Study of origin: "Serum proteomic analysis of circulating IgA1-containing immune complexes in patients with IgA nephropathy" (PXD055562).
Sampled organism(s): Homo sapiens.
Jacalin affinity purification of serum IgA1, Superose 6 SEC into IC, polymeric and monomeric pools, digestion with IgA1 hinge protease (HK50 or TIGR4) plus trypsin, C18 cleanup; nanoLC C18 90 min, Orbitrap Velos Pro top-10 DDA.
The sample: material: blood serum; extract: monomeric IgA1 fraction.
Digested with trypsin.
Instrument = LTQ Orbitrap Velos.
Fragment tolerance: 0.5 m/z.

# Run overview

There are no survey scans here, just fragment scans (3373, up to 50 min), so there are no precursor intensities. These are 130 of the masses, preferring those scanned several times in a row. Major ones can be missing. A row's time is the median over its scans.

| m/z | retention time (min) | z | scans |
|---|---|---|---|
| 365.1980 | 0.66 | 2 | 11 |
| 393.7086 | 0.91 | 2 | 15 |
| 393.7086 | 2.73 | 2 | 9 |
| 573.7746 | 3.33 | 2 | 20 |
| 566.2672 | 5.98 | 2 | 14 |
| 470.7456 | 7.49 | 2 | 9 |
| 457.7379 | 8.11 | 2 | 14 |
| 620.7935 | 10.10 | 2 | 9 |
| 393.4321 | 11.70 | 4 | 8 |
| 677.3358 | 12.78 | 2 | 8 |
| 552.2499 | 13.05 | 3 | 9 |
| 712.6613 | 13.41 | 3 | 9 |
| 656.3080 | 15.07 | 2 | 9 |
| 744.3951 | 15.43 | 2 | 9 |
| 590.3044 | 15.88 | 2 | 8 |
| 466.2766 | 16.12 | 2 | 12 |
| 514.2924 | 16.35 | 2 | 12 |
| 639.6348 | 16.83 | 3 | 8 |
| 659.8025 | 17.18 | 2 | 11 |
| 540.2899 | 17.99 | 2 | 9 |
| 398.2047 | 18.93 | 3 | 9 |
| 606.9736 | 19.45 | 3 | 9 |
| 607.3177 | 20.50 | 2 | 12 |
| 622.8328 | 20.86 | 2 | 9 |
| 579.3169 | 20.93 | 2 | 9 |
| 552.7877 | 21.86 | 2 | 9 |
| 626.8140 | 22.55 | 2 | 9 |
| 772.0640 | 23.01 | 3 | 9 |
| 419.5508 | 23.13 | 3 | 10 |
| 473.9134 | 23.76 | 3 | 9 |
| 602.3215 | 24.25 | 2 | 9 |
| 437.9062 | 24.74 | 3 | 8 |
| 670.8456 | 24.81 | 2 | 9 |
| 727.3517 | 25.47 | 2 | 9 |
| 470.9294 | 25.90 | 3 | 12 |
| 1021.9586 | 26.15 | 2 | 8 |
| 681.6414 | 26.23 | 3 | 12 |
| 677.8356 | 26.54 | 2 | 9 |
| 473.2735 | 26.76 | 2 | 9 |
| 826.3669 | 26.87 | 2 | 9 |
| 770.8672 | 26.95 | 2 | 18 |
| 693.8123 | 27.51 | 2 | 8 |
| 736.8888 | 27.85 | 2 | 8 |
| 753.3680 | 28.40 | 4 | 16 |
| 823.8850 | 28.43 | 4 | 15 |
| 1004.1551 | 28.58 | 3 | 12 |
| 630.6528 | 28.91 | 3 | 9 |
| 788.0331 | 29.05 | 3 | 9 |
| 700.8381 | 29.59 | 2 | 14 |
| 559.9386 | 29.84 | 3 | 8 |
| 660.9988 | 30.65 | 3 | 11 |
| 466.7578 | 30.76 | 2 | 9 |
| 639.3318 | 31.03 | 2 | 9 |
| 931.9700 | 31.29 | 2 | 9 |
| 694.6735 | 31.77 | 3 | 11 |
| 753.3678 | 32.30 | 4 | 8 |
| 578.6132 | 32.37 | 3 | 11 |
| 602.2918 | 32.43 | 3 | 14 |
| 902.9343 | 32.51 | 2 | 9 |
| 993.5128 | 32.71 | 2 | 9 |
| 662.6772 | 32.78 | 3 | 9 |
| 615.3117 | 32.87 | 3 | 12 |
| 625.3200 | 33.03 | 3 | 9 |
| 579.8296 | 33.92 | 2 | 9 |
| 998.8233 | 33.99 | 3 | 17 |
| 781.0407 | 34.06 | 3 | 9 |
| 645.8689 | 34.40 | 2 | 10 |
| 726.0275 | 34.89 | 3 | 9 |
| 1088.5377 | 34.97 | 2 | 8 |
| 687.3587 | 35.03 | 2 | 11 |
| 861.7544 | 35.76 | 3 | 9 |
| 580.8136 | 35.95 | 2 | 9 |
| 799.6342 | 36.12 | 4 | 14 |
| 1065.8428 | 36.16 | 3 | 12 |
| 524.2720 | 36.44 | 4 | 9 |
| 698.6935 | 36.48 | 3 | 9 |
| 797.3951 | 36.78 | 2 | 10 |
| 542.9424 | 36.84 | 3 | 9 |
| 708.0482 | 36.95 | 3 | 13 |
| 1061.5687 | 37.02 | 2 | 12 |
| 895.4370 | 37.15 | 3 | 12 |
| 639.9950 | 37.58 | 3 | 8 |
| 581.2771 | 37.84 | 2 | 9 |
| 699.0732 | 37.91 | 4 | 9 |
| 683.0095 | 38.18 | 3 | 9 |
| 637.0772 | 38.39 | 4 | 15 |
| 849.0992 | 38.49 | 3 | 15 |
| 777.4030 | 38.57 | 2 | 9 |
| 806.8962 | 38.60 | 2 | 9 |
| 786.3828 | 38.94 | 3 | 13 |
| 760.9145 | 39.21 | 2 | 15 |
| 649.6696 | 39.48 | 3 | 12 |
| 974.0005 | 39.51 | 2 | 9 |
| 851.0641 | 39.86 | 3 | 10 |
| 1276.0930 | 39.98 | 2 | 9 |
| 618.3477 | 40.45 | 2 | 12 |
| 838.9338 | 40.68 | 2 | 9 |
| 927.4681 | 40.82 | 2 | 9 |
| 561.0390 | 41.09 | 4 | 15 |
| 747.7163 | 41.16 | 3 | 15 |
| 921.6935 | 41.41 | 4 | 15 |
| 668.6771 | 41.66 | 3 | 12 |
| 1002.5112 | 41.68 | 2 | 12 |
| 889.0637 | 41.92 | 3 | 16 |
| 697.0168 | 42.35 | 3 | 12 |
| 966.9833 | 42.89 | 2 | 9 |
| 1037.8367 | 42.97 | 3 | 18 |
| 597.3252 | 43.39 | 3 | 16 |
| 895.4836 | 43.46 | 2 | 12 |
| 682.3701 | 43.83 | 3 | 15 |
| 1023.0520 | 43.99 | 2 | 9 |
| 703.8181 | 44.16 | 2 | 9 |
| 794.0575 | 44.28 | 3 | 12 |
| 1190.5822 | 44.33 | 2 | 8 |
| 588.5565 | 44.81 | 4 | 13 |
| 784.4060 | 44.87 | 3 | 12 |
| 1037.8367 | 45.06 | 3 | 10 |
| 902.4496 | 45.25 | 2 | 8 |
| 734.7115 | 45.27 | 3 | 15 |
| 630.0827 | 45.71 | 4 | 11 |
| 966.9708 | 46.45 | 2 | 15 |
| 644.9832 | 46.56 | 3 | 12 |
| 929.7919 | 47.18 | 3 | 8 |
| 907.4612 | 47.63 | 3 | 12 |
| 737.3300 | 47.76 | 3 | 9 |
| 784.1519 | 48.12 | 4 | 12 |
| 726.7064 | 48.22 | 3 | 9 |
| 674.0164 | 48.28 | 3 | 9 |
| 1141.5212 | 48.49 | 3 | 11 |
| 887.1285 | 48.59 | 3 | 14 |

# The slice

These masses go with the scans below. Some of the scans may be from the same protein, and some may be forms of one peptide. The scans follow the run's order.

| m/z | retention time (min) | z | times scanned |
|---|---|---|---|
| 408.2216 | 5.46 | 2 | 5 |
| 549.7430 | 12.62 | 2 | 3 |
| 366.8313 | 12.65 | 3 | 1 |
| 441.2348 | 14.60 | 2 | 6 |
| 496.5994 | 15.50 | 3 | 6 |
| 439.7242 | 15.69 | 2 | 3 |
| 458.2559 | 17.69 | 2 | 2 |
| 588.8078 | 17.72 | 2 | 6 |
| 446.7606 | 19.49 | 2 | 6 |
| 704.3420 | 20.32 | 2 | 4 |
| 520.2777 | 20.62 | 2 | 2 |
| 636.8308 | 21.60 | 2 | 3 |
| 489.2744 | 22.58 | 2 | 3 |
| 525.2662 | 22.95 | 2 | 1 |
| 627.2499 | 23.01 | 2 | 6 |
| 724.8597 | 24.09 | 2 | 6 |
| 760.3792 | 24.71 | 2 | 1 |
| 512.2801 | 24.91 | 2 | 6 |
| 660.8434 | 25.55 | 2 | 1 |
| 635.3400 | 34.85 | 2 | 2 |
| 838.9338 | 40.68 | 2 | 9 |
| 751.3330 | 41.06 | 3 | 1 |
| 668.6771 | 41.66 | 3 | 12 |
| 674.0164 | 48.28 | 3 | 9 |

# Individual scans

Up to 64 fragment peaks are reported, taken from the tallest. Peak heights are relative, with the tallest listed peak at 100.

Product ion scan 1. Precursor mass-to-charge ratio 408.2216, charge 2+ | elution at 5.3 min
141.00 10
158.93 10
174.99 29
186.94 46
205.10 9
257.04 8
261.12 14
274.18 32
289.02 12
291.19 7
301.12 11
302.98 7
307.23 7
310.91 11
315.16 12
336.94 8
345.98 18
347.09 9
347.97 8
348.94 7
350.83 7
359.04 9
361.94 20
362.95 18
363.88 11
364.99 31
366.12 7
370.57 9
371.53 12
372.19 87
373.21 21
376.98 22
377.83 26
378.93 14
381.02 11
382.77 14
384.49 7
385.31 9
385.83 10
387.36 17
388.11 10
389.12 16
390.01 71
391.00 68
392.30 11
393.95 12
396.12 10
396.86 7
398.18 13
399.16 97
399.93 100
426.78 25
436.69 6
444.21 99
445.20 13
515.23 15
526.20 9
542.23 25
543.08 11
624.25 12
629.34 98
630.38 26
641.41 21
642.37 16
Assignments:
174.99 → y1+
274.18 → y2+
387.36 → y3+
444.21 → y4+
515.23 → y5+
629.34 → y6+
186.94 → b2+
301.12 → b3+
372.19 → b4+
542.23 → b6+
641.41 → b7+
257.04 → y2-NH3+
624.25 → b7-NH3+
158.93 → a2+
399.16 → prec-H2O++
373.21 → b4+ isotope
445.20 → y4+ isotope
543.08 → b6+ isotope
630.38 → y6+ isotope
Candidate: GENAGLVR
How sure: secure

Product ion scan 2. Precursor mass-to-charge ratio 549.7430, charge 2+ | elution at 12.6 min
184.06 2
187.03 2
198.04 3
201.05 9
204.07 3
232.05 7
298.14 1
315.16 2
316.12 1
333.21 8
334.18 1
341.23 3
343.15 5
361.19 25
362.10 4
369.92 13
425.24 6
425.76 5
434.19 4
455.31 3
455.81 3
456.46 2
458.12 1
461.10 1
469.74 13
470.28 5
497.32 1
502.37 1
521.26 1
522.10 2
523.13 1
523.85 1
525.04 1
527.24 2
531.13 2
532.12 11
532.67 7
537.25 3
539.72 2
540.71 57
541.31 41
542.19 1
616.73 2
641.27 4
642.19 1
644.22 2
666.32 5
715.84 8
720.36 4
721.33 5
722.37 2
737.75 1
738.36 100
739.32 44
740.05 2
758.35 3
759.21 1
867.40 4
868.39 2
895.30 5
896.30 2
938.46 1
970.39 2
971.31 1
Assignments:
341.23 → y3+
455.31 → y4+
641.27 → y5+
738.36 → y6+
369.92 → y6++
867.40 → y7+
434.19 → y7++
469.74 → y8++
232.05 → b3+
361.19 → b4+
644.22 → b6+
758.35 → b7+
895.30 → b8+
187.03 → y2-NH3+
720.36 → y6-H2O+
721.33 → y6-NH3+
343.15 → b4-H2O+
333.21 → a4+
540.71 → prec-H2O++
362.10 → b4+ isotope
642.19 → y5+ isotope
722.37 → y6-NH3+ isotope
739.32 → y6+ isotope
759.21 → b7+ isotope
868.39 → y7+ isotope
896.30 → b8+ isotope
Candidate: GCAEPWNHGK
How sure: secure

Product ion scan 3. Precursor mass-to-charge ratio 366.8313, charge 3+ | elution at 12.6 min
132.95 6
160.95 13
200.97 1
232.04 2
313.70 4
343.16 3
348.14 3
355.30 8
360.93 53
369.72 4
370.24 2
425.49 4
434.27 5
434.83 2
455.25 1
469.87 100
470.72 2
The same neutral mass as scan 2, in a different charge state and at about the same time. Shared peaks include scan 2's b3+, y6++, y7++ and y8++.
Assignments:
369.72 → y6++
434.27 → y7++
469.87 → y8++
160.95 → b2+
232.04 → b3+
343.16 → b4-H2O+
132.95 → a2+
Candidate: GCAEPWNHGK
How sure: probable

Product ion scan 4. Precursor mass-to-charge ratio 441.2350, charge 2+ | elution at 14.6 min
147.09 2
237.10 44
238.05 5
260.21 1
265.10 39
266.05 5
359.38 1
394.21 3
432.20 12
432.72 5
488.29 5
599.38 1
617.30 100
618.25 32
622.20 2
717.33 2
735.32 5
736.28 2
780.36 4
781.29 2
Assignments:
147.09 → y1+
260.21 → y2+
488.29 → y4+
617.30 → y5+
780.36 → y6+
265.10 → b2+
394.21 → b3+
735.32 → b6+
717.33 → b6-H2O+
237.10 → a2+
432.20 → prec-H2O++
618.25 → y5+ isotope
736.28 → b6+ isotope
781.29 → y6+ isotope
Candidate: TYEEVLK
How sure: secure

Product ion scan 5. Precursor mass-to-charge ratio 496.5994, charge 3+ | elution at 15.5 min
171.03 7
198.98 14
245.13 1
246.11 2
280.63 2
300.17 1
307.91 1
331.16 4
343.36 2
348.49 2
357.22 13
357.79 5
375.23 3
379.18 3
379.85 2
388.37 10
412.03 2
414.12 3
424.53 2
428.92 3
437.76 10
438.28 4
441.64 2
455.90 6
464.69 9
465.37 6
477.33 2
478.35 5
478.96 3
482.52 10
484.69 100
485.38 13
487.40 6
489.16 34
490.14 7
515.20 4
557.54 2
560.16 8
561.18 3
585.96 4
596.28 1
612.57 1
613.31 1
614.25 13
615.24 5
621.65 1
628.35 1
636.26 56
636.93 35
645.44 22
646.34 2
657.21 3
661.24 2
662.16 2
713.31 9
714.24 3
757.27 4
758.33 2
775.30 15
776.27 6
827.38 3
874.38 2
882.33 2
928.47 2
Assignments:
246.11 → y2+
375.23 → y3+
489.16 → y4+
560.16 → y5+
661.24 → y6+
331.16 → y6++
775.30 → y7+
388.37 → y7++
874.38 → y8+
437.76 → y8++
487.40 → y9++
645.44 → y12++
198.98 → b2+
515.20 → b5+
614.25 → b6+
713.31 → b7+
357.22 → b7++
827.38 → b8+
414.12 → b8++
464.69 → b9++
657.21 → b13++
757.27 → y7-H2O+
379.18 → y7-H2O++
636.26 → y12-H2O++
171.03 → a2+
490.14 → y4+ isotope
561.18 → y5+ isotope
615.24 → b6+ isotope
714.24 → b7+ isotope
758.33 → y7-H2O+ isotope
776.27 → y7+ isotope
Candidate: VVTSQVVNTANEAR
How sure: secure

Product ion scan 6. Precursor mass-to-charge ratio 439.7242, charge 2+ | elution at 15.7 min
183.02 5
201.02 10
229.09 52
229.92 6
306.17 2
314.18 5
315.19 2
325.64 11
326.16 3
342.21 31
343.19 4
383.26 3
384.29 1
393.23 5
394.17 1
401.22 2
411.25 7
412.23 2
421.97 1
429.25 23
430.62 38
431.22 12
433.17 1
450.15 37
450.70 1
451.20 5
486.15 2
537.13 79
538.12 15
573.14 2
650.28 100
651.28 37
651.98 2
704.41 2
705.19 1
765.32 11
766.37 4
Assignments:
306.17 → y2+
393.23 → y3+
450.15 → y4+
537.13 → y5+
650.28 → y6+
325.64 → y6++
765.32 → y7+
383.26 → y7++
229.09 → b2+
342.21 → b3+
429.25 → b4+
486.15 → b5+
411.25 → b4-H2O+
201.02 → a2+
314.18 → a3+
430.62 → prec-H2O++
394.17 → y3+ isotope
538.12 → y5+ isotope
651.28 → y6+ isotope
766.37 → y7+ isotope
Candidate: IDISGSMR
How sure: secure

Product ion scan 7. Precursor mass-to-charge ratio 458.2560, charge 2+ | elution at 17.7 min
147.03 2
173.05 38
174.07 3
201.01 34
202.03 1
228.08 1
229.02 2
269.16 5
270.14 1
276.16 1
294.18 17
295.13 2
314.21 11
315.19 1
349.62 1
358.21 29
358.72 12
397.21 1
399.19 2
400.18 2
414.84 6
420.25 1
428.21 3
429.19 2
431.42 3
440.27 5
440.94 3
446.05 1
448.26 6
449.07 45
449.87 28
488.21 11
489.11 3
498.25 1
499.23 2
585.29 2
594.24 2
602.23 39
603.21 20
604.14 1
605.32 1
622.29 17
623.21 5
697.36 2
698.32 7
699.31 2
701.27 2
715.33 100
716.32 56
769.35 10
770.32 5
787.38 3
Assignments:
147.03 → y1+
294.18 → y2+
488.21 → y4+
602.23 → y5+
715.33 → y6+
358.21 → y6++
414.84 → y7++
201.01 → b2+
314.21 → b3+
428.21 → b4+
622.29 → b6+
769.35 → b7+
585.29 → y5-NH3+
697.36 → y6-H2O+
698.32 → y6-NH3+
173.05 → a2+
449.07 → prec-H2O++
489.11 → y4+ isotope
603.21 → y5+ isotope
623.21 → b6+ isotope
699.31 → y6-NH3+ isotope
716.32 → y6+ isotope
770.32 → b7+ isotope
Candidate: SLLNGHFK
How sure: secure

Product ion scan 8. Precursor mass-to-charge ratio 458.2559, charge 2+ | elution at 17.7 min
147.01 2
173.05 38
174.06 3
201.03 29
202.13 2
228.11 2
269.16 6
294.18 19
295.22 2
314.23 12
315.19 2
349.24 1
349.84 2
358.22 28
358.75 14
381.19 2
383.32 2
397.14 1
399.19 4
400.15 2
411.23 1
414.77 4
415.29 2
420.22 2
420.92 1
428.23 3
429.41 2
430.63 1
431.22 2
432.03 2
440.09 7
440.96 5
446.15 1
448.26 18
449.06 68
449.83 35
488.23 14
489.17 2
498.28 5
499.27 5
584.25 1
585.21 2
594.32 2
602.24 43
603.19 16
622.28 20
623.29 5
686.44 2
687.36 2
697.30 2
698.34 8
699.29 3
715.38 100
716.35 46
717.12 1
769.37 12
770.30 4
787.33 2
Same precursor as scan 7 and at about the same time. Recurring here: that scan's b6+, b7+, y2+, y4+, y5+, y6+, y6++ and y7++.
Assignments:
294.18 → y2+
431.22 → y3+
488.23 → y4+
602.24 → y5+
715.38 → y6+
358.22 → y6++
414.77 → y7++
201.03 → b2+
314.23 → b3+
428.23 → b4+
622.28 → b6+
769.37 → b7+
585.21 → y5-NH3+
698.34 → y6-NH3+
173.05 → a2+
449.06 → prec-H2O++
489.17 → y4+ isotope
603.19 → y5+ isotope
623.29 → b6+ isotope
699.29 → y6-NH3+ isotope
716.35 → y6+ isotope
770.30 → b7+ isotope
Candidate: SLLNGHFK
How sure: secure

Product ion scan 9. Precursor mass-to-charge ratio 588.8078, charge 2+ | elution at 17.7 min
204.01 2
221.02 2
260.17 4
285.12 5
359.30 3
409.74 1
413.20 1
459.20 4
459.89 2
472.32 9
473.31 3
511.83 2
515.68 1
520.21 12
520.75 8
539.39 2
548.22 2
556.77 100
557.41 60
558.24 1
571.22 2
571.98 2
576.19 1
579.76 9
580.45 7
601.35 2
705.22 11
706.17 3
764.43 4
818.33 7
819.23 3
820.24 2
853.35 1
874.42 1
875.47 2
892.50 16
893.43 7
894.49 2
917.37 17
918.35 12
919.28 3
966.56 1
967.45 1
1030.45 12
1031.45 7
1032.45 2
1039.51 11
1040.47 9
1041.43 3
Assignments:
260.17 → y2+
359.30 → y3+
472.32 → y4+
764.43 → y6+
892.50 → y7+
1039.51 → y8+
520.21 → y8++
285.12 → b2+
576.19 → b4+
705.22 → b5+
818.33 → b6+
917.37 → b7+
459.20 → b7++
1030.45 → b8+
875.47 → y7-NH3+
579.76 → prec-H2O++
473.31 → y4+ isotope
706.17 → b5+ isotope
819.23 → b6+ isotope
893.43 → y7+ isotope
918.35 → b7+ isotope
1031.45 → b8+ isotope
1040.47 → y8+ isotope
Candidate: HM(ox)QYEIVIK
How sure: secure

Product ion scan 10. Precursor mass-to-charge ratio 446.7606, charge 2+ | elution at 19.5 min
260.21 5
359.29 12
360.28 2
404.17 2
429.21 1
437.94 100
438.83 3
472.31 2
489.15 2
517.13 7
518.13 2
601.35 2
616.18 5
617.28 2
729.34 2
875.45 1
Assignments:
260.21 → y2+
359.29 → y3+
404.17 → b3-NH3+
517.13 → b4-NH3+
616.18 → b5-NH3+
729.34 → b6-NH3+
437.94 → prec-H2O++
360.28 → y3+ isotope
518.13 → b4-NH3+ isotope
617.28 → b5-NH3+ isotope
Candidate: QYEIVIK
How sure: secure

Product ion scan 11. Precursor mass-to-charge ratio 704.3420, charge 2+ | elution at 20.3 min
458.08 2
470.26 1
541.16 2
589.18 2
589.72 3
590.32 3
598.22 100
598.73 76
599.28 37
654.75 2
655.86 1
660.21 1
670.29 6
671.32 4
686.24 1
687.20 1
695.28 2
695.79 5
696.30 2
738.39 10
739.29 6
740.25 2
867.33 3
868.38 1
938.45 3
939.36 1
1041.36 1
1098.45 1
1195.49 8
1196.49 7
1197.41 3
Relative to scan 2, the neutral mass is about 309.20 Da heavier. Recurring here: scan 2's y6+ and y7+. Shifted by that mass: scan 2's b4+ to 670.29 (b7+ here).
Assignments:
738.39 → y6+
867.33 → y7+
938.45 → y8+
1195.49 → y11+
598.22 → y11++
670.29 → b7+
589.18 → y11-H2O++
695.28 → prec-H2O++
739.29 → y6+ isotope
868.38 → y7+ isotope
939.36 → y8+ isotope
1196.49 → y11+ isotope
Candidate: VLPGCAEPWNHGK
How sure: secure

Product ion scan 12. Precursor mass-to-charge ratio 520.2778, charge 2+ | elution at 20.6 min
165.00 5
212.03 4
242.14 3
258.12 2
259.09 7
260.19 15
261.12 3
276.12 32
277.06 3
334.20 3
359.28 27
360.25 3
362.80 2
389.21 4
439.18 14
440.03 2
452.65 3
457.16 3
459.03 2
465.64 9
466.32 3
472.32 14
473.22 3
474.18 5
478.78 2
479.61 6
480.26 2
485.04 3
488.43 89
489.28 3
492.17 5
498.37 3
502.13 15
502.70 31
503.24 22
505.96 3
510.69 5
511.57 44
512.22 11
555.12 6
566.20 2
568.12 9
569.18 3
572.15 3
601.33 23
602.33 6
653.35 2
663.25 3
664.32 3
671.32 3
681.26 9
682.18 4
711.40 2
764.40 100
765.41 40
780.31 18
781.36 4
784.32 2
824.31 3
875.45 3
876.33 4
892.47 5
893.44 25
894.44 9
Against scan 9, the neutral mass is about 137.06 Da lighter. Shared peaks include that scan's y2+, y3+, y4+, y6+ and y7+. Shifted by that mass: scan 9's b4+ to 439.18 (b3+ here), b5+ to 568.12 (b4+ here), b6+ to 681.26 (b5+ here), b7+ to 780.31 (b6+ here), b8+ to 893.44 (b7+ here).
Assignments:
260.19 → y2+
359.28 → y3+
472.32 → y4+
601.33 → y5+
764.40 → y6+
892.47 → y7+
276.12 → b2+
439.18 → b3+
568.12 → b4+
681.26 → b5+
780.31 → b6+
893.44 → b7+
242.14 → y2-H2O+
258.12 → b2-H2O+
259.09 → b2-NH3+
663.25 → b5-H2O+
876.33 → b7-NH3+
511.57 → prec-H2O++
512.22 → prec-NH3++
360.25 → y3+ isotope
440.03 → b3+ isotope
473.22 → y4+ isotope
569.18 → b4+ isotope
602.33 → y5+ isotope
682.18 → b5+ isotope
765.41 → y6+ isotope
781.36 → b6+ isotope
894.44 → b7+ isotope
Candidate: M(ox)QYEIVIK
How sure: secure

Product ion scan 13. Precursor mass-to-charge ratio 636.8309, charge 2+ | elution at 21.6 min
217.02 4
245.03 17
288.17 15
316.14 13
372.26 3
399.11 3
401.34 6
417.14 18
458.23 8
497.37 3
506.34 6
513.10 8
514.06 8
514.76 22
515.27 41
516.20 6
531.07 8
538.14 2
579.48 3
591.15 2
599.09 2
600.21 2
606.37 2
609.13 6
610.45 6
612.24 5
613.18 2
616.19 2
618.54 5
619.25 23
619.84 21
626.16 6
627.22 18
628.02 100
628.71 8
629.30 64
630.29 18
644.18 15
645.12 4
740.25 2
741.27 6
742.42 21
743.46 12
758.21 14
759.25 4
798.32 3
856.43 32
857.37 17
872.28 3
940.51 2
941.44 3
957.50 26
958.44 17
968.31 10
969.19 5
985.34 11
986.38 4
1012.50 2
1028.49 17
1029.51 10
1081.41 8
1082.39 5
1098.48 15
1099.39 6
Assignments:
288.17 → y2+
401.34 → y3+
458.23 → y4+
515.27 → y5+
629.30 → y6+
742.42 → y7+
856.43 → y8+
957.50 → y9+
1028.49 → y10+
514.76 → y10++
245.03 → b2+
316.14 → b3+
417.14 → b4+
531.07 → b5+
644.18 → b6+
758.21 → b7+
872.28 → b9+
985.34 → b10+
1098.48 → b11+
612.24 → y6-NH3+
940.51 → y9-NH3+
399.11 → b4-H2O+
513.10 → b5-H2O+
514.06 → b5-NH3+
626.16 → b6-H2O+
627.22 → b6-NH3+
740.25 → b7-H2O+
741.27 → b7-NH3+
798.32 → b8-NH3+
968.31 → b10-NH3+
1081.41 → b11-NH3+
217.02 → a2+
616.19 → a6+
628.02 → prec-H2O++
516.20 → y5+ isotope
613.18 → y6-NH3+ isotope
630.29 → y6+ isotope
645.12 → b6+ isotope
743.46 → y7+ isotope
759.25 → b7+ isotope
857.37 → y8+ isotope
958.44 → y9+ isotope
969.19 → b10-NH3+ isotope
986.38 → b10+ isotope
1029.51 → y10+ isotope
1082.39 → b11-NH3+ isotope
1099.39 → b11+ isotope
Candidate: DEATNLNGGLLR
How sure: secure

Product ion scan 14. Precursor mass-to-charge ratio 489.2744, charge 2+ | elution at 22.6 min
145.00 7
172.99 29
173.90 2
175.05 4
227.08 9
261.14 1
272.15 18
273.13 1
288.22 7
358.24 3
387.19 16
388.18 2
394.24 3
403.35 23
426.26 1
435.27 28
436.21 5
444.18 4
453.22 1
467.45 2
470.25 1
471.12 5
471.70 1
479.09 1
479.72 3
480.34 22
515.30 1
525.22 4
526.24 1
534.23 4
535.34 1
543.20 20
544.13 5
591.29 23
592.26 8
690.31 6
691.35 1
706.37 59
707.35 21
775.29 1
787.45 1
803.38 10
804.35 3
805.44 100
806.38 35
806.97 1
Assignments:
175.05 → y1+
288.22 → y2+
435.27 → y3+
534.23 → y4+
591.29 → y5+
706.37 → y6+
805.44 → y7+
403.35 → y7++
172.99 → b2+
272.15 → b3+
387.19 → b4+
444.18 → b5+
543.20 → b6+
690.31 → b7+
803.38 → b8+
394.24 → y7-H2O++
525.22 → b6-H2O+
145.00 → a2+
480.34 → prec-H2O++
388.18 → b4+ isotope
436.21 → y3+ isotope
526.24 → b6-H2O+ isotope
535.34 → y4+ isotope
544.13 → b6+ isotope
592.26 → y5+ isotope
691.35 → b7+ isotope
707.35 → y6+ isotope
804.35 → b8+ isotope
806.38 → y7+ isotope
Candidate: TAVDGVFIR
How sure: secure

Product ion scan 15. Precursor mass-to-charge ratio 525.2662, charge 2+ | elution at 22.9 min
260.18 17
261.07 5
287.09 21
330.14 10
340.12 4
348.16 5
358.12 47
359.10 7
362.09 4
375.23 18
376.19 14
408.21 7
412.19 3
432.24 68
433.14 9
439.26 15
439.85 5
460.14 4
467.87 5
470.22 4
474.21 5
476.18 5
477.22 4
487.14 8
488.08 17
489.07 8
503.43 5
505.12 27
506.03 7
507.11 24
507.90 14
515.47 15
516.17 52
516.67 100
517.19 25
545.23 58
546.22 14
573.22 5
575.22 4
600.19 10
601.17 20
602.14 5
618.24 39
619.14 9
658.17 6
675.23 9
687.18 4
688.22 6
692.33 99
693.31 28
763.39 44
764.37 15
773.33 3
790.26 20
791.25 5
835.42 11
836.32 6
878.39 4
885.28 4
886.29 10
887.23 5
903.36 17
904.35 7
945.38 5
Assignments:
260.18 → y2+
375.23 → y3+
432.24 → y4+
545.23 → y5+
692.33 → y6+
763.39 → y7+
439.26 → y8++
467.87 → y9++
287.09 → b3+
358.12 → b4+
505.12 → b5+
618.24 → b6+
675.23 → b7+
790.26 → b8+
903.36 → b9+
340.12 → b4-H2O+
487.14 → b5-H2O+
488.08 → b5-NH3+
600.19 → b6-H2O+
601.17 → b6-NH3+
658.17 → b7-NH3+
773.33 → b8-NH3+
885.28 → b9-H2O+
886.29 → b9-NH3+
330.14 → a4+
516.67 → prec-H2O++
359.10 → b4+ isotope
433.14 → y4+ isotope
506.03 → b5+ isotope
546.22 → y5+ isotope
602.14 → b6-NH3+ isotope
619.14 → b6+ isotope
693.31 → y6+ isotope
764.37 → y7+ isotope
791.25 → b8+ isotope
887.23 → b9-NH3+ isotope
904.35 → b9+ isotope
Candidate: DGNAFIGDIK
How sure: secure

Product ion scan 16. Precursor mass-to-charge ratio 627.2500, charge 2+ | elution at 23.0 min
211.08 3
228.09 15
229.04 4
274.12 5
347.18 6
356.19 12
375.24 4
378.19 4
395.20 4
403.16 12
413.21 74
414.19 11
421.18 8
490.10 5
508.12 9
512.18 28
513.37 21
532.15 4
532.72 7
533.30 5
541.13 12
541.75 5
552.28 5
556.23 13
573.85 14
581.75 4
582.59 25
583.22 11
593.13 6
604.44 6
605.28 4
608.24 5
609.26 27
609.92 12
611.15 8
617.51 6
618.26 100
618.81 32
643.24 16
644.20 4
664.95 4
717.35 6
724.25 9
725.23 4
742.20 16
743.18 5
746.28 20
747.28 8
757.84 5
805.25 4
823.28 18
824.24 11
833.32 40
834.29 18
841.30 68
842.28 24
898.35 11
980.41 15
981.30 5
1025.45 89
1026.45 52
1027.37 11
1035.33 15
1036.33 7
Assignments:
356.19 → y3+
413.21 → y4+
512.18 → y5+
643.24 → y6+
746.28 → y7+
833.32 → y8+
980.41 → y9+
541.13 → y10++
274.12 → b3+
421.18 → b4+
508.12 → b5+
611.15 → b6+
742.20 → b7+
841.30 → b8+
898.35 → b9+
1035.33 → b10+
395.20 → y4-H2O+
403.16 → b4-H2O+
490.10 → b5-H2O+
593.13 → b6-H2O+
724.25 → b7-H2O+
823.28 → b8-H2O+
583.22 → a6+ or b11++
618.26 → prec-H2O++
414.19 → y4+ isotope
644.20 → y6+ isotope
725.23 → b7-H2O+ isotope
743.18 → b7+ isotope
747.28 → y7+ isotope
824.24 → b8-H2O+ isotope
834.29 → y8+ isotope
842.28 → b8+ isotope
981.30 → y9+ isotope
1036.33 → b10+ isotope
Candidate: GDTFSCMVGHEA
How sure: secure

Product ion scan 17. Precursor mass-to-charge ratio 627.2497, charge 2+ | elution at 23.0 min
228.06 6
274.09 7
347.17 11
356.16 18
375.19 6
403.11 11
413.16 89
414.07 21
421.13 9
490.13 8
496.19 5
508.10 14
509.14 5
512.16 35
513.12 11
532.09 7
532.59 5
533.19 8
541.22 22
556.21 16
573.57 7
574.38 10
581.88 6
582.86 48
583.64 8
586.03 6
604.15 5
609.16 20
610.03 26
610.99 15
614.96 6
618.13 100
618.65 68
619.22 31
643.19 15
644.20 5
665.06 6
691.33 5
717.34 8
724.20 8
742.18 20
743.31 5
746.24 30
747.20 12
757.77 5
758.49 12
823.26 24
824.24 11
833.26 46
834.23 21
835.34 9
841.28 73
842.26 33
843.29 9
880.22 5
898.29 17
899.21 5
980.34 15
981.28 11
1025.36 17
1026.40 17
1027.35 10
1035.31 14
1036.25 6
Same precursor as scan 16 and at about the same time. Recurring here: scan 16's y3+, y4+, y5+, y6+, y7+, y8+, y9+ and y10++.
Assignments:
356.16 → y3+
413.16 → y4+
512.16 → y5+
643.19 → y6+
746.24 → y7+
833.26 → y8+
980.34 → y9+
541.22 → y10++
274.09 → b3+
421.13 → b4+
508.10 → b5+
742.18 → b7+
841.28 → b8+
898.29 → b9+
1035.31 → b10+
582.86 → b11++
403.11 → b4-H2O+
490.13 → b5-H2O+
724.20 → b7-H2O+
823.26 → b8-H2O+
880.22 → b9-H2O+
618.13 → prec-H2O++
414.07 → y4+ isotope
509.14 → b5+ isotope
513.12 → y5+ isotope
644.20 → y6+ isotope
743.31 → b7+ isotope
747.20 → y7+ isotope
824.24 → b8-H2O+ isotope
834.23 → y8+ isotope
842.26 → b8+ isotope
899.21 → b9+ isotope
981.28 → y9+ isotope
1036.25 → b10+ isotope
Candidate: GDTFSCMVGHEA
How sure: secure

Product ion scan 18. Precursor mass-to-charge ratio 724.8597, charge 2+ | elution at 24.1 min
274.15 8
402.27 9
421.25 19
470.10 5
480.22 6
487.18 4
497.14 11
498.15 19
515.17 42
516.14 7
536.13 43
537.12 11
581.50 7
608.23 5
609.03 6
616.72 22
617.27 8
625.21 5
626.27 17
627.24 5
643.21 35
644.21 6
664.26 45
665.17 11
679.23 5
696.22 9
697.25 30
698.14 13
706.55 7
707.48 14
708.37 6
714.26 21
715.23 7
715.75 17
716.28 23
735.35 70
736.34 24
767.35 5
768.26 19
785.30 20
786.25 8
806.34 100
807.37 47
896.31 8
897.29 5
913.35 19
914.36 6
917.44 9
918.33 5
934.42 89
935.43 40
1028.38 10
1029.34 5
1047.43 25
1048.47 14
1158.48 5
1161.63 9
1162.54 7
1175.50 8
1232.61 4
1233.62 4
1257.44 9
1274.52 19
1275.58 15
Assignments:
274.15 → y2+
421.25 → y3+
536.13 → y4+
664.26 → y5+
735.35 → y6+
806.34 → y7+
934.42 → y8+
1047.43 → y9+
1161.63 → y10+
1232.61 → y11+
616.72 → y11++
402.27 → b4+
515.17 → b5+
643.21 → b6+
714.26 → b7+
785.30 → b8+
913.35 → b9+
1028.38 → b10+
1175.50 → b11+
1274.52 → b12+
917.44 → y8-NH3+
497.14 → b5-H2O+
498.15 → b5-NH3+
625.21 → b6-H2O+
626.27 → b6-NH3+
696.22 → b7-H2O+
697.25 → b7-NH3+
767.35 → b8-H2O+
768.26 → b8-NH3+
896.31 → b9-NH3+
1158.48 → b11-NH3+
1257.44 → b12-NH3+
487.18 → a5+
715.75 → prec-H2O++
516.14 → b5+ isotope
537.12 → y4+ isotope
627.24 → b6-NH3+ isotope
644.21 → b6+ isotope
665.17 → y5+ isotope
698.14 → b7-NH3+ isotope
715.23 → b7+ isotope
736.34 → y6+ isotope
786.25 → b8+ isotope
807.37 → y7+ isotope
897.29 → b9-NH3+ isotope
914.36 → b9+ isotope
918.33 → y8-NH3+ isotope
935.43 → y8+ isotope
1029.34 → b10+ isotope
1048.47 → y9+ isotope
1162.54 → y10+ isotope
1275.58 → b12+ isotope
Candidate: SEANLQAAQDFVR
How sure: secure

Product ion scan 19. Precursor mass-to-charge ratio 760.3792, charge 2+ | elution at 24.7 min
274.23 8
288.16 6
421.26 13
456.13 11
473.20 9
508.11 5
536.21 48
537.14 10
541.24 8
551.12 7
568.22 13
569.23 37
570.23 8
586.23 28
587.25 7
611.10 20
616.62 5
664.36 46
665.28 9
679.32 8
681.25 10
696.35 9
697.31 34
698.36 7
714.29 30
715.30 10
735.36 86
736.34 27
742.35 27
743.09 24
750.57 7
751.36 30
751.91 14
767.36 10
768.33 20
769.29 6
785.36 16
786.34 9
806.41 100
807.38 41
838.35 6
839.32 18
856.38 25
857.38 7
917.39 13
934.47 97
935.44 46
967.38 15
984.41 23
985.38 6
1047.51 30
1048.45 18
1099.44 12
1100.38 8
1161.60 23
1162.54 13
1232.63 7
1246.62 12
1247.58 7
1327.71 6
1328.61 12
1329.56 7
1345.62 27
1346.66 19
Against scan 18, this peptide measures about 71.04 Da heavier. The peaks in common include that scan's y4+, y5+, y6+, y7+, y8+, y9+, y10+ and y11+. Moved by the same mass: scan 18's b4+ to 473.20 (b5+ here), b5+ to 586.23 (b6+ here), b6+ to 714.29 (b7+ here), b7+ to 785.36 (b8+ here), b8+ to 856.38 (b9+ here).
Assignments:
274.23 → y2+
421.26 → y3+
536.21 → y4+
664.36 → y5+
735.36 → y6+
806.41 → y7+
934.47 → y8+
1047.51 → y9+
1161.60 → y10+
1232.63 → y11+
681.25 → y12++
288.16 → b3+
473.20 → b5+
586.23 → b6+
714.29 → b7+
785.36 → b8+
856.38 → b9+
984.41 → b10+
1099.44 → b11+
1246.62 → b12+
1345.62 → b13+
917.39 → y8-NH3+
456.13 → b5-NH3+
568.22 → b6-H2O+
569.23 → b6-NH3+
696.35 → b7-H2O+
697.31 → b7-NH3+
767.36 → b8-H2O+
768.33 → b8-NH3+
838.35 → b9-H2O+
839.32 → b9-NH3+
967.38 → b10-NH3+
1327.71 → b13-H2O+
1328.61 → b13-NH3+
751.36 → prec-H2O++
537.14 → y4+ isotope
570.23 → b6-NH3+ isotope
587.25 → b6+ isotope
665.28 → y5+ isotope
698.36 → b7-NH3+ isotope
715.30 → b7+ isotope
736.34 → y6+ isotope
769.29 → b8-NH3+ isotope
786.34 → b8+ isotope
807.38 → y7+ isotope
857.38 → b9+ isotope
935.44 → y8+ isotope
985.38 → b10+ isotope
1048.45 → y9+ isotope
1100.38 → b11+ isotope
1162.54 → y10+ isotope
1247.58 → b12+ isotope
1329.56 → b13-NH3+ isotope
1346.66 → b13+ isotope
Candidate: ASEANLQAAQDFVR
How sure: secure

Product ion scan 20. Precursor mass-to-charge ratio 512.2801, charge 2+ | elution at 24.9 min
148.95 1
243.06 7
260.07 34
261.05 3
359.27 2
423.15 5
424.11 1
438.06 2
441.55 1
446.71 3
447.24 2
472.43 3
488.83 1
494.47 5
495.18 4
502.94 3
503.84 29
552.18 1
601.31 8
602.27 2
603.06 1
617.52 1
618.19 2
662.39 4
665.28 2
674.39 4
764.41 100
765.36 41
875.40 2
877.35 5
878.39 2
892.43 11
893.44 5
Relative to scan 12, the neutral mass is about 16.00 Da lighter. The peaks in common include scan 12's y3+, y4+, y5+, y6+ and y7+. Moved by the same mass: that scan's b3+ to 423.15, b4+ to 552.18, b5+ to 665.28, b7+ to 877.35.
Assignments:
359.27 → y3+
472.43 → y4+
601.31 → y5+
764.41 → y6+
892.43 → y7+
446.71 → y7++
423.15 → b3+
552.18 → b4+
665.28 → b5+
877.35 → b7+
243.06 → b2-NH3+
260.07 → b2+ or y2+
424.11 → b3+ isotope
602.27 → y5+ isotope
765.36 → y6+ isotope
878.39 → b7+ isotope
893.44 → y7+ isotope
Candidate: MQYEIVIK
How sure: secure

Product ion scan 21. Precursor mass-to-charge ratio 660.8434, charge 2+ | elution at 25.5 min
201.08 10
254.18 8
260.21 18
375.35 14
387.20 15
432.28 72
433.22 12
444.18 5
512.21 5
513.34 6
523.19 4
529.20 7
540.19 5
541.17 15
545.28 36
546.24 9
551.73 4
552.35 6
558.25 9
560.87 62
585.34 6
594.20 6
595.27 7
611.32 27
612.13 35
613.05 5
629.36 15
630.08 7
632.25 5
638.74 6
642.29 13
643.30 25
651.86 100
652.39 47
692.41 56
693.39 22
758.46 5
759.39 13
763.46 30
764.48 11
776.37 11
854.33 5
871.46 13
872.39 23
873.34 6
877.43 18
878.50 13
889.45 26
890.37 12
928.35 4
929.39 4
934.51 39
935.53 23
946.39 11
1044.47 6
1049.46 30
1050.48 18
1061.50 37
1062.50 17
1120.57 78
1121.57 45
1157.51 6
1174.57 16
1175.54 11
Against scan 15, the neutral mass is about 271.15 Da heavier. The peaks in common include that scan's y2+, y3+, y4+, y5+, y6+ and y7+. Moved by the same mass: that scan's b3+ to 558.25 (b6+ here), b4+ to 629.36 (b7+ here), b5+ to 776.37 (b8+ here), b6+ to 889.45 (b9+ here), b7+ to 946.39 (b10+ here).
Assignments:
260.21 → y2+
375.35 → y3+
432.28 → y4+
545.28 → y5+
692.41 → y6+
763.46 → y7+
877.43 → y8+
934.51 → y9+
1049.46 → y10+
1120.57 → y11+
560.87 → y11++
201.08 → b2+
387.20 → b4+
444.18 → b5+
558.25 → b6+
629.36 → b7+
776.37 → b8+
889.45 → b9+
946.39 → b10+
1061.50 → b11+
1174.57 → b12+
254.18 → b3-H2O+
540.19 → b6-H2O+
541.17 → b6-NH3+
758.46 → b8-H2O+
759.39 → b8-NH3+
871.46 → b9-H2O+
872.39 → b9-NH3+
928.35 → b10-H2O+
1044.47 → b11-NH3+
1157.51 → b12-NH3+
611.32 → b7-H2O+ or y12++
651.86 → prec-H2O++
433.22 → y4+ isotope
546.24 → y5+ isotope
693.39 → y6+ isotope
764.48 → y7+ isotope
873.34 → b9-NH3+ isotope
890.37 → b9+ isotope
935.53 → y9+ isotope
1050.48 → y10+ isotope
1062.50 → b11+ isotope
1121.57 → y11+ isotope
1175.54 → b12+ isotope
Candidate: VTADGNAFIGDIK
How sure: secure

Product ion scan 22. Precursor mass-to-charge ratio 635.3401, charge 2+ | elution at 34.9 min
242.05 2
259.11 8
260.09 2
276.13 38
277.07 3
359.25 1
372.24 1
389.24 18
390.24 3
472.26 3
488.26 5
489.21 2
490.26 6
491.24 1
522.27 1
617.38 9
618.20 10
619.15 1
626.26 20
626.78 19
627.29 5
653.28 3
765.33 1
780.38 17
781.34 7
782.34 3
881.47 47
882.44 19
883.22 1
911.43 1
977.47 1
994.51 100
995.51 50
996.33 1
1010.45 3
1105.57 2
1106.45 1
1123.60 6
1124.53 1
Against scan 4, this peptide measures about 388.21 Da heavier. Recurring here: scan 4's y4+, y5+ and y6+. Moved by the same mass: that scan's b2+ to 653.28 (b5+ here), b3+ to 782.34 (b6+ here), b6+ to 1123.60 (b9+ here).
Assignments:
359.25 → y3+
488.26 → y4+
617.38 → y5+
780.38 → y6+
881.47 → y7+
994.51 → y8+
276.13 → b2+
389.24 → b3+
490.26 → b4+
653.28 → b5+
782.34 → b6+
911.43 → b7+
1010.45 → b8+
1123.60 → b9+
242.05 → y2-H2O+
259.11 → b2-NH3+
472.26 → b4-H2O+
765.33 → b6-NH3+
626.26 → prec-H2O++
390.24 → b3+ isotope
489.21 → y4+ isotope
491.24 → b4+ isotope
781.34 → y6+ isotope
882.44 → y7+ isotope
995.51 → y8+ isotope
1124.53 → b9+ isotope
Candidate: FQLTYEEVLK
How sure: secure

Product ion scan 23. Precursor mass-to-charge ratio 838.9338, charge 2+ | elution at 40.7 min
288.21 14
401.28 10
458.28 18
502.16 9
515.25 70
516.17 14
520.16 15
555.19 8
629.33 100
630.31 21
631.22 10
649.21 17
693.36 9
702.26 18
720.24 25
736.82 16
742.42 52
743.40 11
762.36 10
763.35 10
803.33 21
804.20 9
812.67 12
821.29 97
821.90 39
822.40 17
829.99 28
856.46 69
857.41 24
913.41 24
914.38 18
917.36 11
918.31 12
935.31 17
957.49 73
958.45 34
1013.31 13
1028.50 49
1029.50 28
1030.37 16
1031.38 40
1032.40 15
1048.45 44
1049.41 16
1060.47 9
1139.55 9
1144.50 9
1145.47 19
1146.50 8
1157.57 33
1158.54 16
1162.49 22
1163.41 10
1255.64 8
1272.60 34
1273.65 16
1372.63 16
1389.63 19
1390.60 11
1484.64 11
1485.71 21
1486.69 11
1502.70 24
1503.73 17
Relative to scan 13, this peptide measures about 404.21 Da heavier. The peaks in common include scan 13's y3+, y4+, y5+, y6+, y7+, y8+, y9+ and y10+. Moved by the same mass: scan 13's b2+ to 649.21 (b6+ here), b3+ to 720.24 (b7+ here), b4+ to 821.29 (b8+ here), b5+ to 935.31 (b9+ here), b6+ to 1048.45 (b10+ here).
Assignments:
288.21 → y2+
401.28 → y3+
458.28 → y4+
515.25 → y5+
629.33 → y6+
742.42 → y7+
856.46 → y8+
957.49 → y9+
1028.50 → y10+
1157.57 → y11+
1272.60 → y12+
693.36 → y13++
736.82 → y14++
520.16 → b5+
649.21 → b6+
720.24 → b7+
821.29 → b8+
935.31 → b9+
1048.45 → b10+
1162.49 → b11+
1389.63 → b14+
1502.70 → b15+
1139.55 → y11-H2O+
502.16 → b5-H2O+
702.26 → b7-H2O+
803.33 → b8-H2O+
917.36 → b9-H2O+
918.31 → b9-NH3+
1031.38 → b10-NH3+
1144.50 → b11-H2O+
1145.47 → b11-NH3+
1372.63 → b14-NH3+
1484.64 → b15-H2O+
1485.71 → b15-NH3+
829.99 → prec-H2O++
516.17 → y5+ isotope
630.31 → y6+ isotope
743.40 → y7+ isotope
804.20 → b8-H2O+ isotope
857.41 → y8+ isotope
958.45 → y9+ isotope
1029.50 → y10+ isotope
1032.40 → b10-NH3+ isotope
1049.41 → b10+ isotope
1146.50 → b11-NH3+ isotope
1158.54 → y11+ isotope
1163.41 → b11+ isotope
1273.65 → y12+ isotope
1390.60 → b14+ isotope
1486.69 → b15-NH3+ isotope
1503.73 → b15+ isotope
Candidate: GFSLDEATNLNGGLLR
How sure: secure

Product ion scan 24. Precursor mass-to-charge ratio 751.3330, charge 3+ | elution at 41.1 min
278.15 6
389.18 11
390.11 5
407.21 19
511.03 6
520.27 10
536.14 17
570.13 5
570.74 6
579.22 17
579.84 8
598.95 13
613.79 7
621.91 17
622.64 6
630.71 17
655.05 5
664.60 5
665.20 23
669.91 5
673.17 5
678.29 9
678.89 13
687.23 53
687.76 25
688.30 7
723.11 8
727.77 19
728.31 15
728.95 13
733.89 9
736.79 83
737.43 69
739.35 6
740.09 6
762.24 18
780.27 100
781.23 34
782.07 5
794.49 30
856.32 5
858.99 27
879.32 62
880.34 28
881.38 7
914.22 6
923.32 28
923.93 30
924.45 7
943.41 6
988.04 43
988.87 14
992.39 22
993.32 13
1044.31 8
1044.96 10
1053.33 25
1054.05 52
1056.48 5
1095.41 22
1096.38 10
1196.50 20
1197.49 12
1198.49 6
Assignments:
278.15 → y2+
407.21 → y3+
536.14 → y4+
665.20 → y5+
780.27 → y6+
879.32 → y7+
992.39 → y8+
1095.41 → y9+
1196.50 → y10+
598.95 → y10++
856.32 → b8+
943.41 → b9+
1056.48 → b10+
579.22 → b11++
630.71 → b12++
687.23 → b13++
736.79 → b14++
794.49 → b15++
858.99 → b16++
923.32 → b17++
988.04 → b18++
1053.33 → b19++
389.18 → y3-H2O+
762.24 → y6-H2O+
621.91 → b12-H2O++
678.29 → b13-H2O++
727.77 → b14-H2O++ or y19+++
781.23 → y6+ isotope
880.34 → y7+ isotope
993.32 → y8+ isotope
1096.38 → y9+ isotope
1197.49 → y10+ isotope
Candidate: AHGEGQEFSITCLVDEEEMK
How sure: secure

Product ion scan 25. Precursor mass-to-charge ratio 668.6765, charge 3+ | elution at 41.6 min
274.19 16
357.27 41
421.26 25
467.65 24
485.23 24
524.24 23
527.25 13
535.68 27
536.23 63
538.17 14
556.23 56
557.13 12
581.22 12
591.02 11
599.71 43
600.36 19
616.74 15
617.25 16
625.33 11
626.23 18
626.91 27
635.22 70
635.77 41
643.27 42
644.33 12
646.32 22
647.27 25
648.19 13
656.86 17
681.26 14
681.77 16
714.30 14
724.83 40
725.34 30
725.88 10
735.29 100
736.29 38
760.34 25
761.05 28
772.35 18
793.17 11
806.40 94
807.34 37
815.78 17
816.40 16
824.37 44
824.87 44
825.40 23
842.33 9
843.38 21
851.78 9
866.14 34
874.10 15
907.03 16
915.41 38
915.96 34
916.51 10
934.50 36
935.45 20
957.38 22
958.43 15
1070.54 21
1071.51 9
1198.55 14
Compared with scan 19, the neutral mass is about 484.26 Da heavier. Recurring here: scan 19's y2+, y3+, y4+, y6+, y7+, y8+ and y12++. Shifted by that mass: scan 19's b3+ to 772.35 (b8+ here), b5+ to 957.38 (b10+ here), b6+ to 1070.54 (b11+ here), b7+ to 1198.55 (b12+ here).
Assignments:
274.19 → y2+
421.26 → y3+
536.23 → y4+
735.29 → y6+
806.40 → y7+
934.50 → y8+
524.24 → y9++
581.22 → y10++
617.25 → y11++
681.26 → y12++
724.83 → y13++
760.34 → y14++
824.87 → y15++
874.10 → y16++
357.27 → b4+
485.23 → b5+
556.23 → b6+
643.27 → b7+
772.35 → b8+
843.38 → b9+
957.38 → b10+
1070.54 → b11+
535.68 → b11++
1198.55 → b12+
599.71 → b12++
635.22 → b13++
866.14 → b17++
915.41 → b18++
646.32 → y5-H2O+
647.27 → y5-NH3+
538.17 → b6-H2O+
625.33 → b7-H2O+
626.23 → b7-NH3+ or b13-H2O++
557.13 → b6+ isotope
644.33 → b7+ isotope
648.19 → y5-NH3+ isotope
736.29 → y6+ isotope
807.34 → y7+ isotope
935.45 → y8+ isotope
958.43 → b10+ isotope
1071.51 → b11+ isotope
Candidate: GSLVQASEANLQAAQDFVR
How sure: secure

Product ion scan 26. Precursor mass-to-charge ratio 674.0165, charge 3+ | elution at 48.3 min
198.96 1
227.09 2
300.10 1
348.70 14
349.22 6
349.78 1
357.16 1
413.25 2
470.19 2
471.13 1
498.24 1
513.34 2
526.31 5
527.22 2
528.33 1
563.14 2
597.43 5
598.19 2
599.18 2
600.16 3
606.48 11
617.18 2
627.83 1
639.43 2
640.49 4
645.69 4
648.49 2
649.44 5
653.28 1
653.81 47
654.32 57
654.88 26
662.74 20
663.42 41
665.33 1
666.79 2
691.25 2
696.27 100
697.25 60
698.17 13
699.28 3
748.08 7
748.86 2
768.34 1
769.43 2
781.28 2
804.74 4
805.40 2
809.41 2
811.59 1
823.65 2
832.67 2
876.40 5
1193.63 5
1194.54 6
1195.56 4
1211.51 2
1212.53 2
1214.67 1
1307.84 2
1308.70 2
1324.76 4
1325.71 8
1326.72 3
Assignments:
470.19 → y4+
696.27 → y6+
348.70 → y6++
809.41 → y7+
748.08 → y13++
804.74 → y14++
413.25 → b4+
526.31 → b5+
640.49 → b6+
563.14 → b10++
606.48 → b11++
1324.76 → b12+
662.74 → b12++
1193.63 → b11-H2O+
1194.54 → b11-NH3+
597.43 → b11-H2O++
654.32 → b12-H2O++
527.22 → b5+ isotope
1195.56 → b11-NH3+ isotope
Candidate: GIEILNQVQESLPELSNH
How sure: secure

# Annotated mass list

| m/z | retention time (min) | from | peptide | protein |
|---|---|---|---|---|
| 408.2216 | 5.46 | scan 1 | GENAGLVR | ITIH1 |
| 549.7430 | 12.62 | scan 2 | GCAEPWNHGK | IGHA1 |
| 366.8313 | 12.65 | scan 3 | GCAEPWNHGK | IGHA1 |
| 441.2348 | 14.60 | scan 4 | TYEEVLK | ITIH1 |
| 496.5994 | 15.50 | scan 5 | VVTSQVVNTANEAR | ITIH1 |
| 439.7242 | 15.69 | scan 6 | IDISGSMR | ITIH1 |
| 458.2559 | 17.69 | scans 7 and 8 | SLLNGHFK | ITIH1 |
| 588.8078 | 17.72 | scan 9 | HM(ox)QYEIVIK | ITIH1 |
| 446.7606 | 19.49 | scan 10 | QYEIVIK | ITIH1 |
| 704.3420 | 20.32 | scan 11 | VLPGCAEPWNHGK | IGHA1 |
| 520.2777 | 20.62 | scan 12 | M(ox)QYEIVIK | ITIH1 |
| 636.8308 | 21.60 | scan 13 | DEATNLNGGLLR | ITIH1 |
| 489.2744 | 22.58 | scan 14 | TAVDGVFIR | ITIH1 |
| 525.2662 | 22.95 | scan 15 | DGNAFIGDIK | ITIH1 |
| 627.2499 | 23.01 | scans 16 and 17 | GDTFSCMVGHEA | IGHA1 |
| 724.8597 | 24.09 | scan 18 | SEANLQAAQDFVR | ITIH1 |
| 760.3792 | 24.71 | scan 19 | ASEANLQAAQDFVR | ITIH1 |
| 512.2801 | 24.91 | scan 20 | MQYEIVIK | ITIH1 |
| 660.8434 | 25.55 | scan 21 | VTADGNAFIGDIK | ITIH1 |
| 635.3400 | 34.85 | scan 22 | FQLTYEEVLK | ITIH1 |
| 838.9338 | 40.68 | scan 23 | GFSLDEATNLNGGLLR | ITIH1 |
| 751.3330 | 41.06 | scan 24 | AHGEGQEFSITCLVDEEEMK | ITIH1 |
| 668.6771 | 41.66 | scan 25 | GSLVQASEANLQAAQDFVR | ITIH1 |
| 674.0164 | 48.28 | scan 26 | GIEILNQVQESLPELSNH | ITIH1 |

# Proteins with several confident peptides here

- Scans 1, 4, 5, 6, 7, 8, 9, 10, 12, 13, 14, 15, 18, 19, 20, 21, 22, 23, 24, 25 and 26: 19 peptides of Inter-alpha-trypsin inhibitor heavy chain H1 (ITIH1, P19827). These scans cover residues 46-54, 70-83, 102-114, 130-137, 160-169, 172-180, 250-257, 297-304, 342-394 and 529-548 of its 911 residues.
- Scans 2, 3, 11, 16 and 17: 3 peptides of Immunoglobulin heavy constant alpha 1 (IGHA1, P01876). These scans cover residues 188-200 and 308-319 of its 398 residues.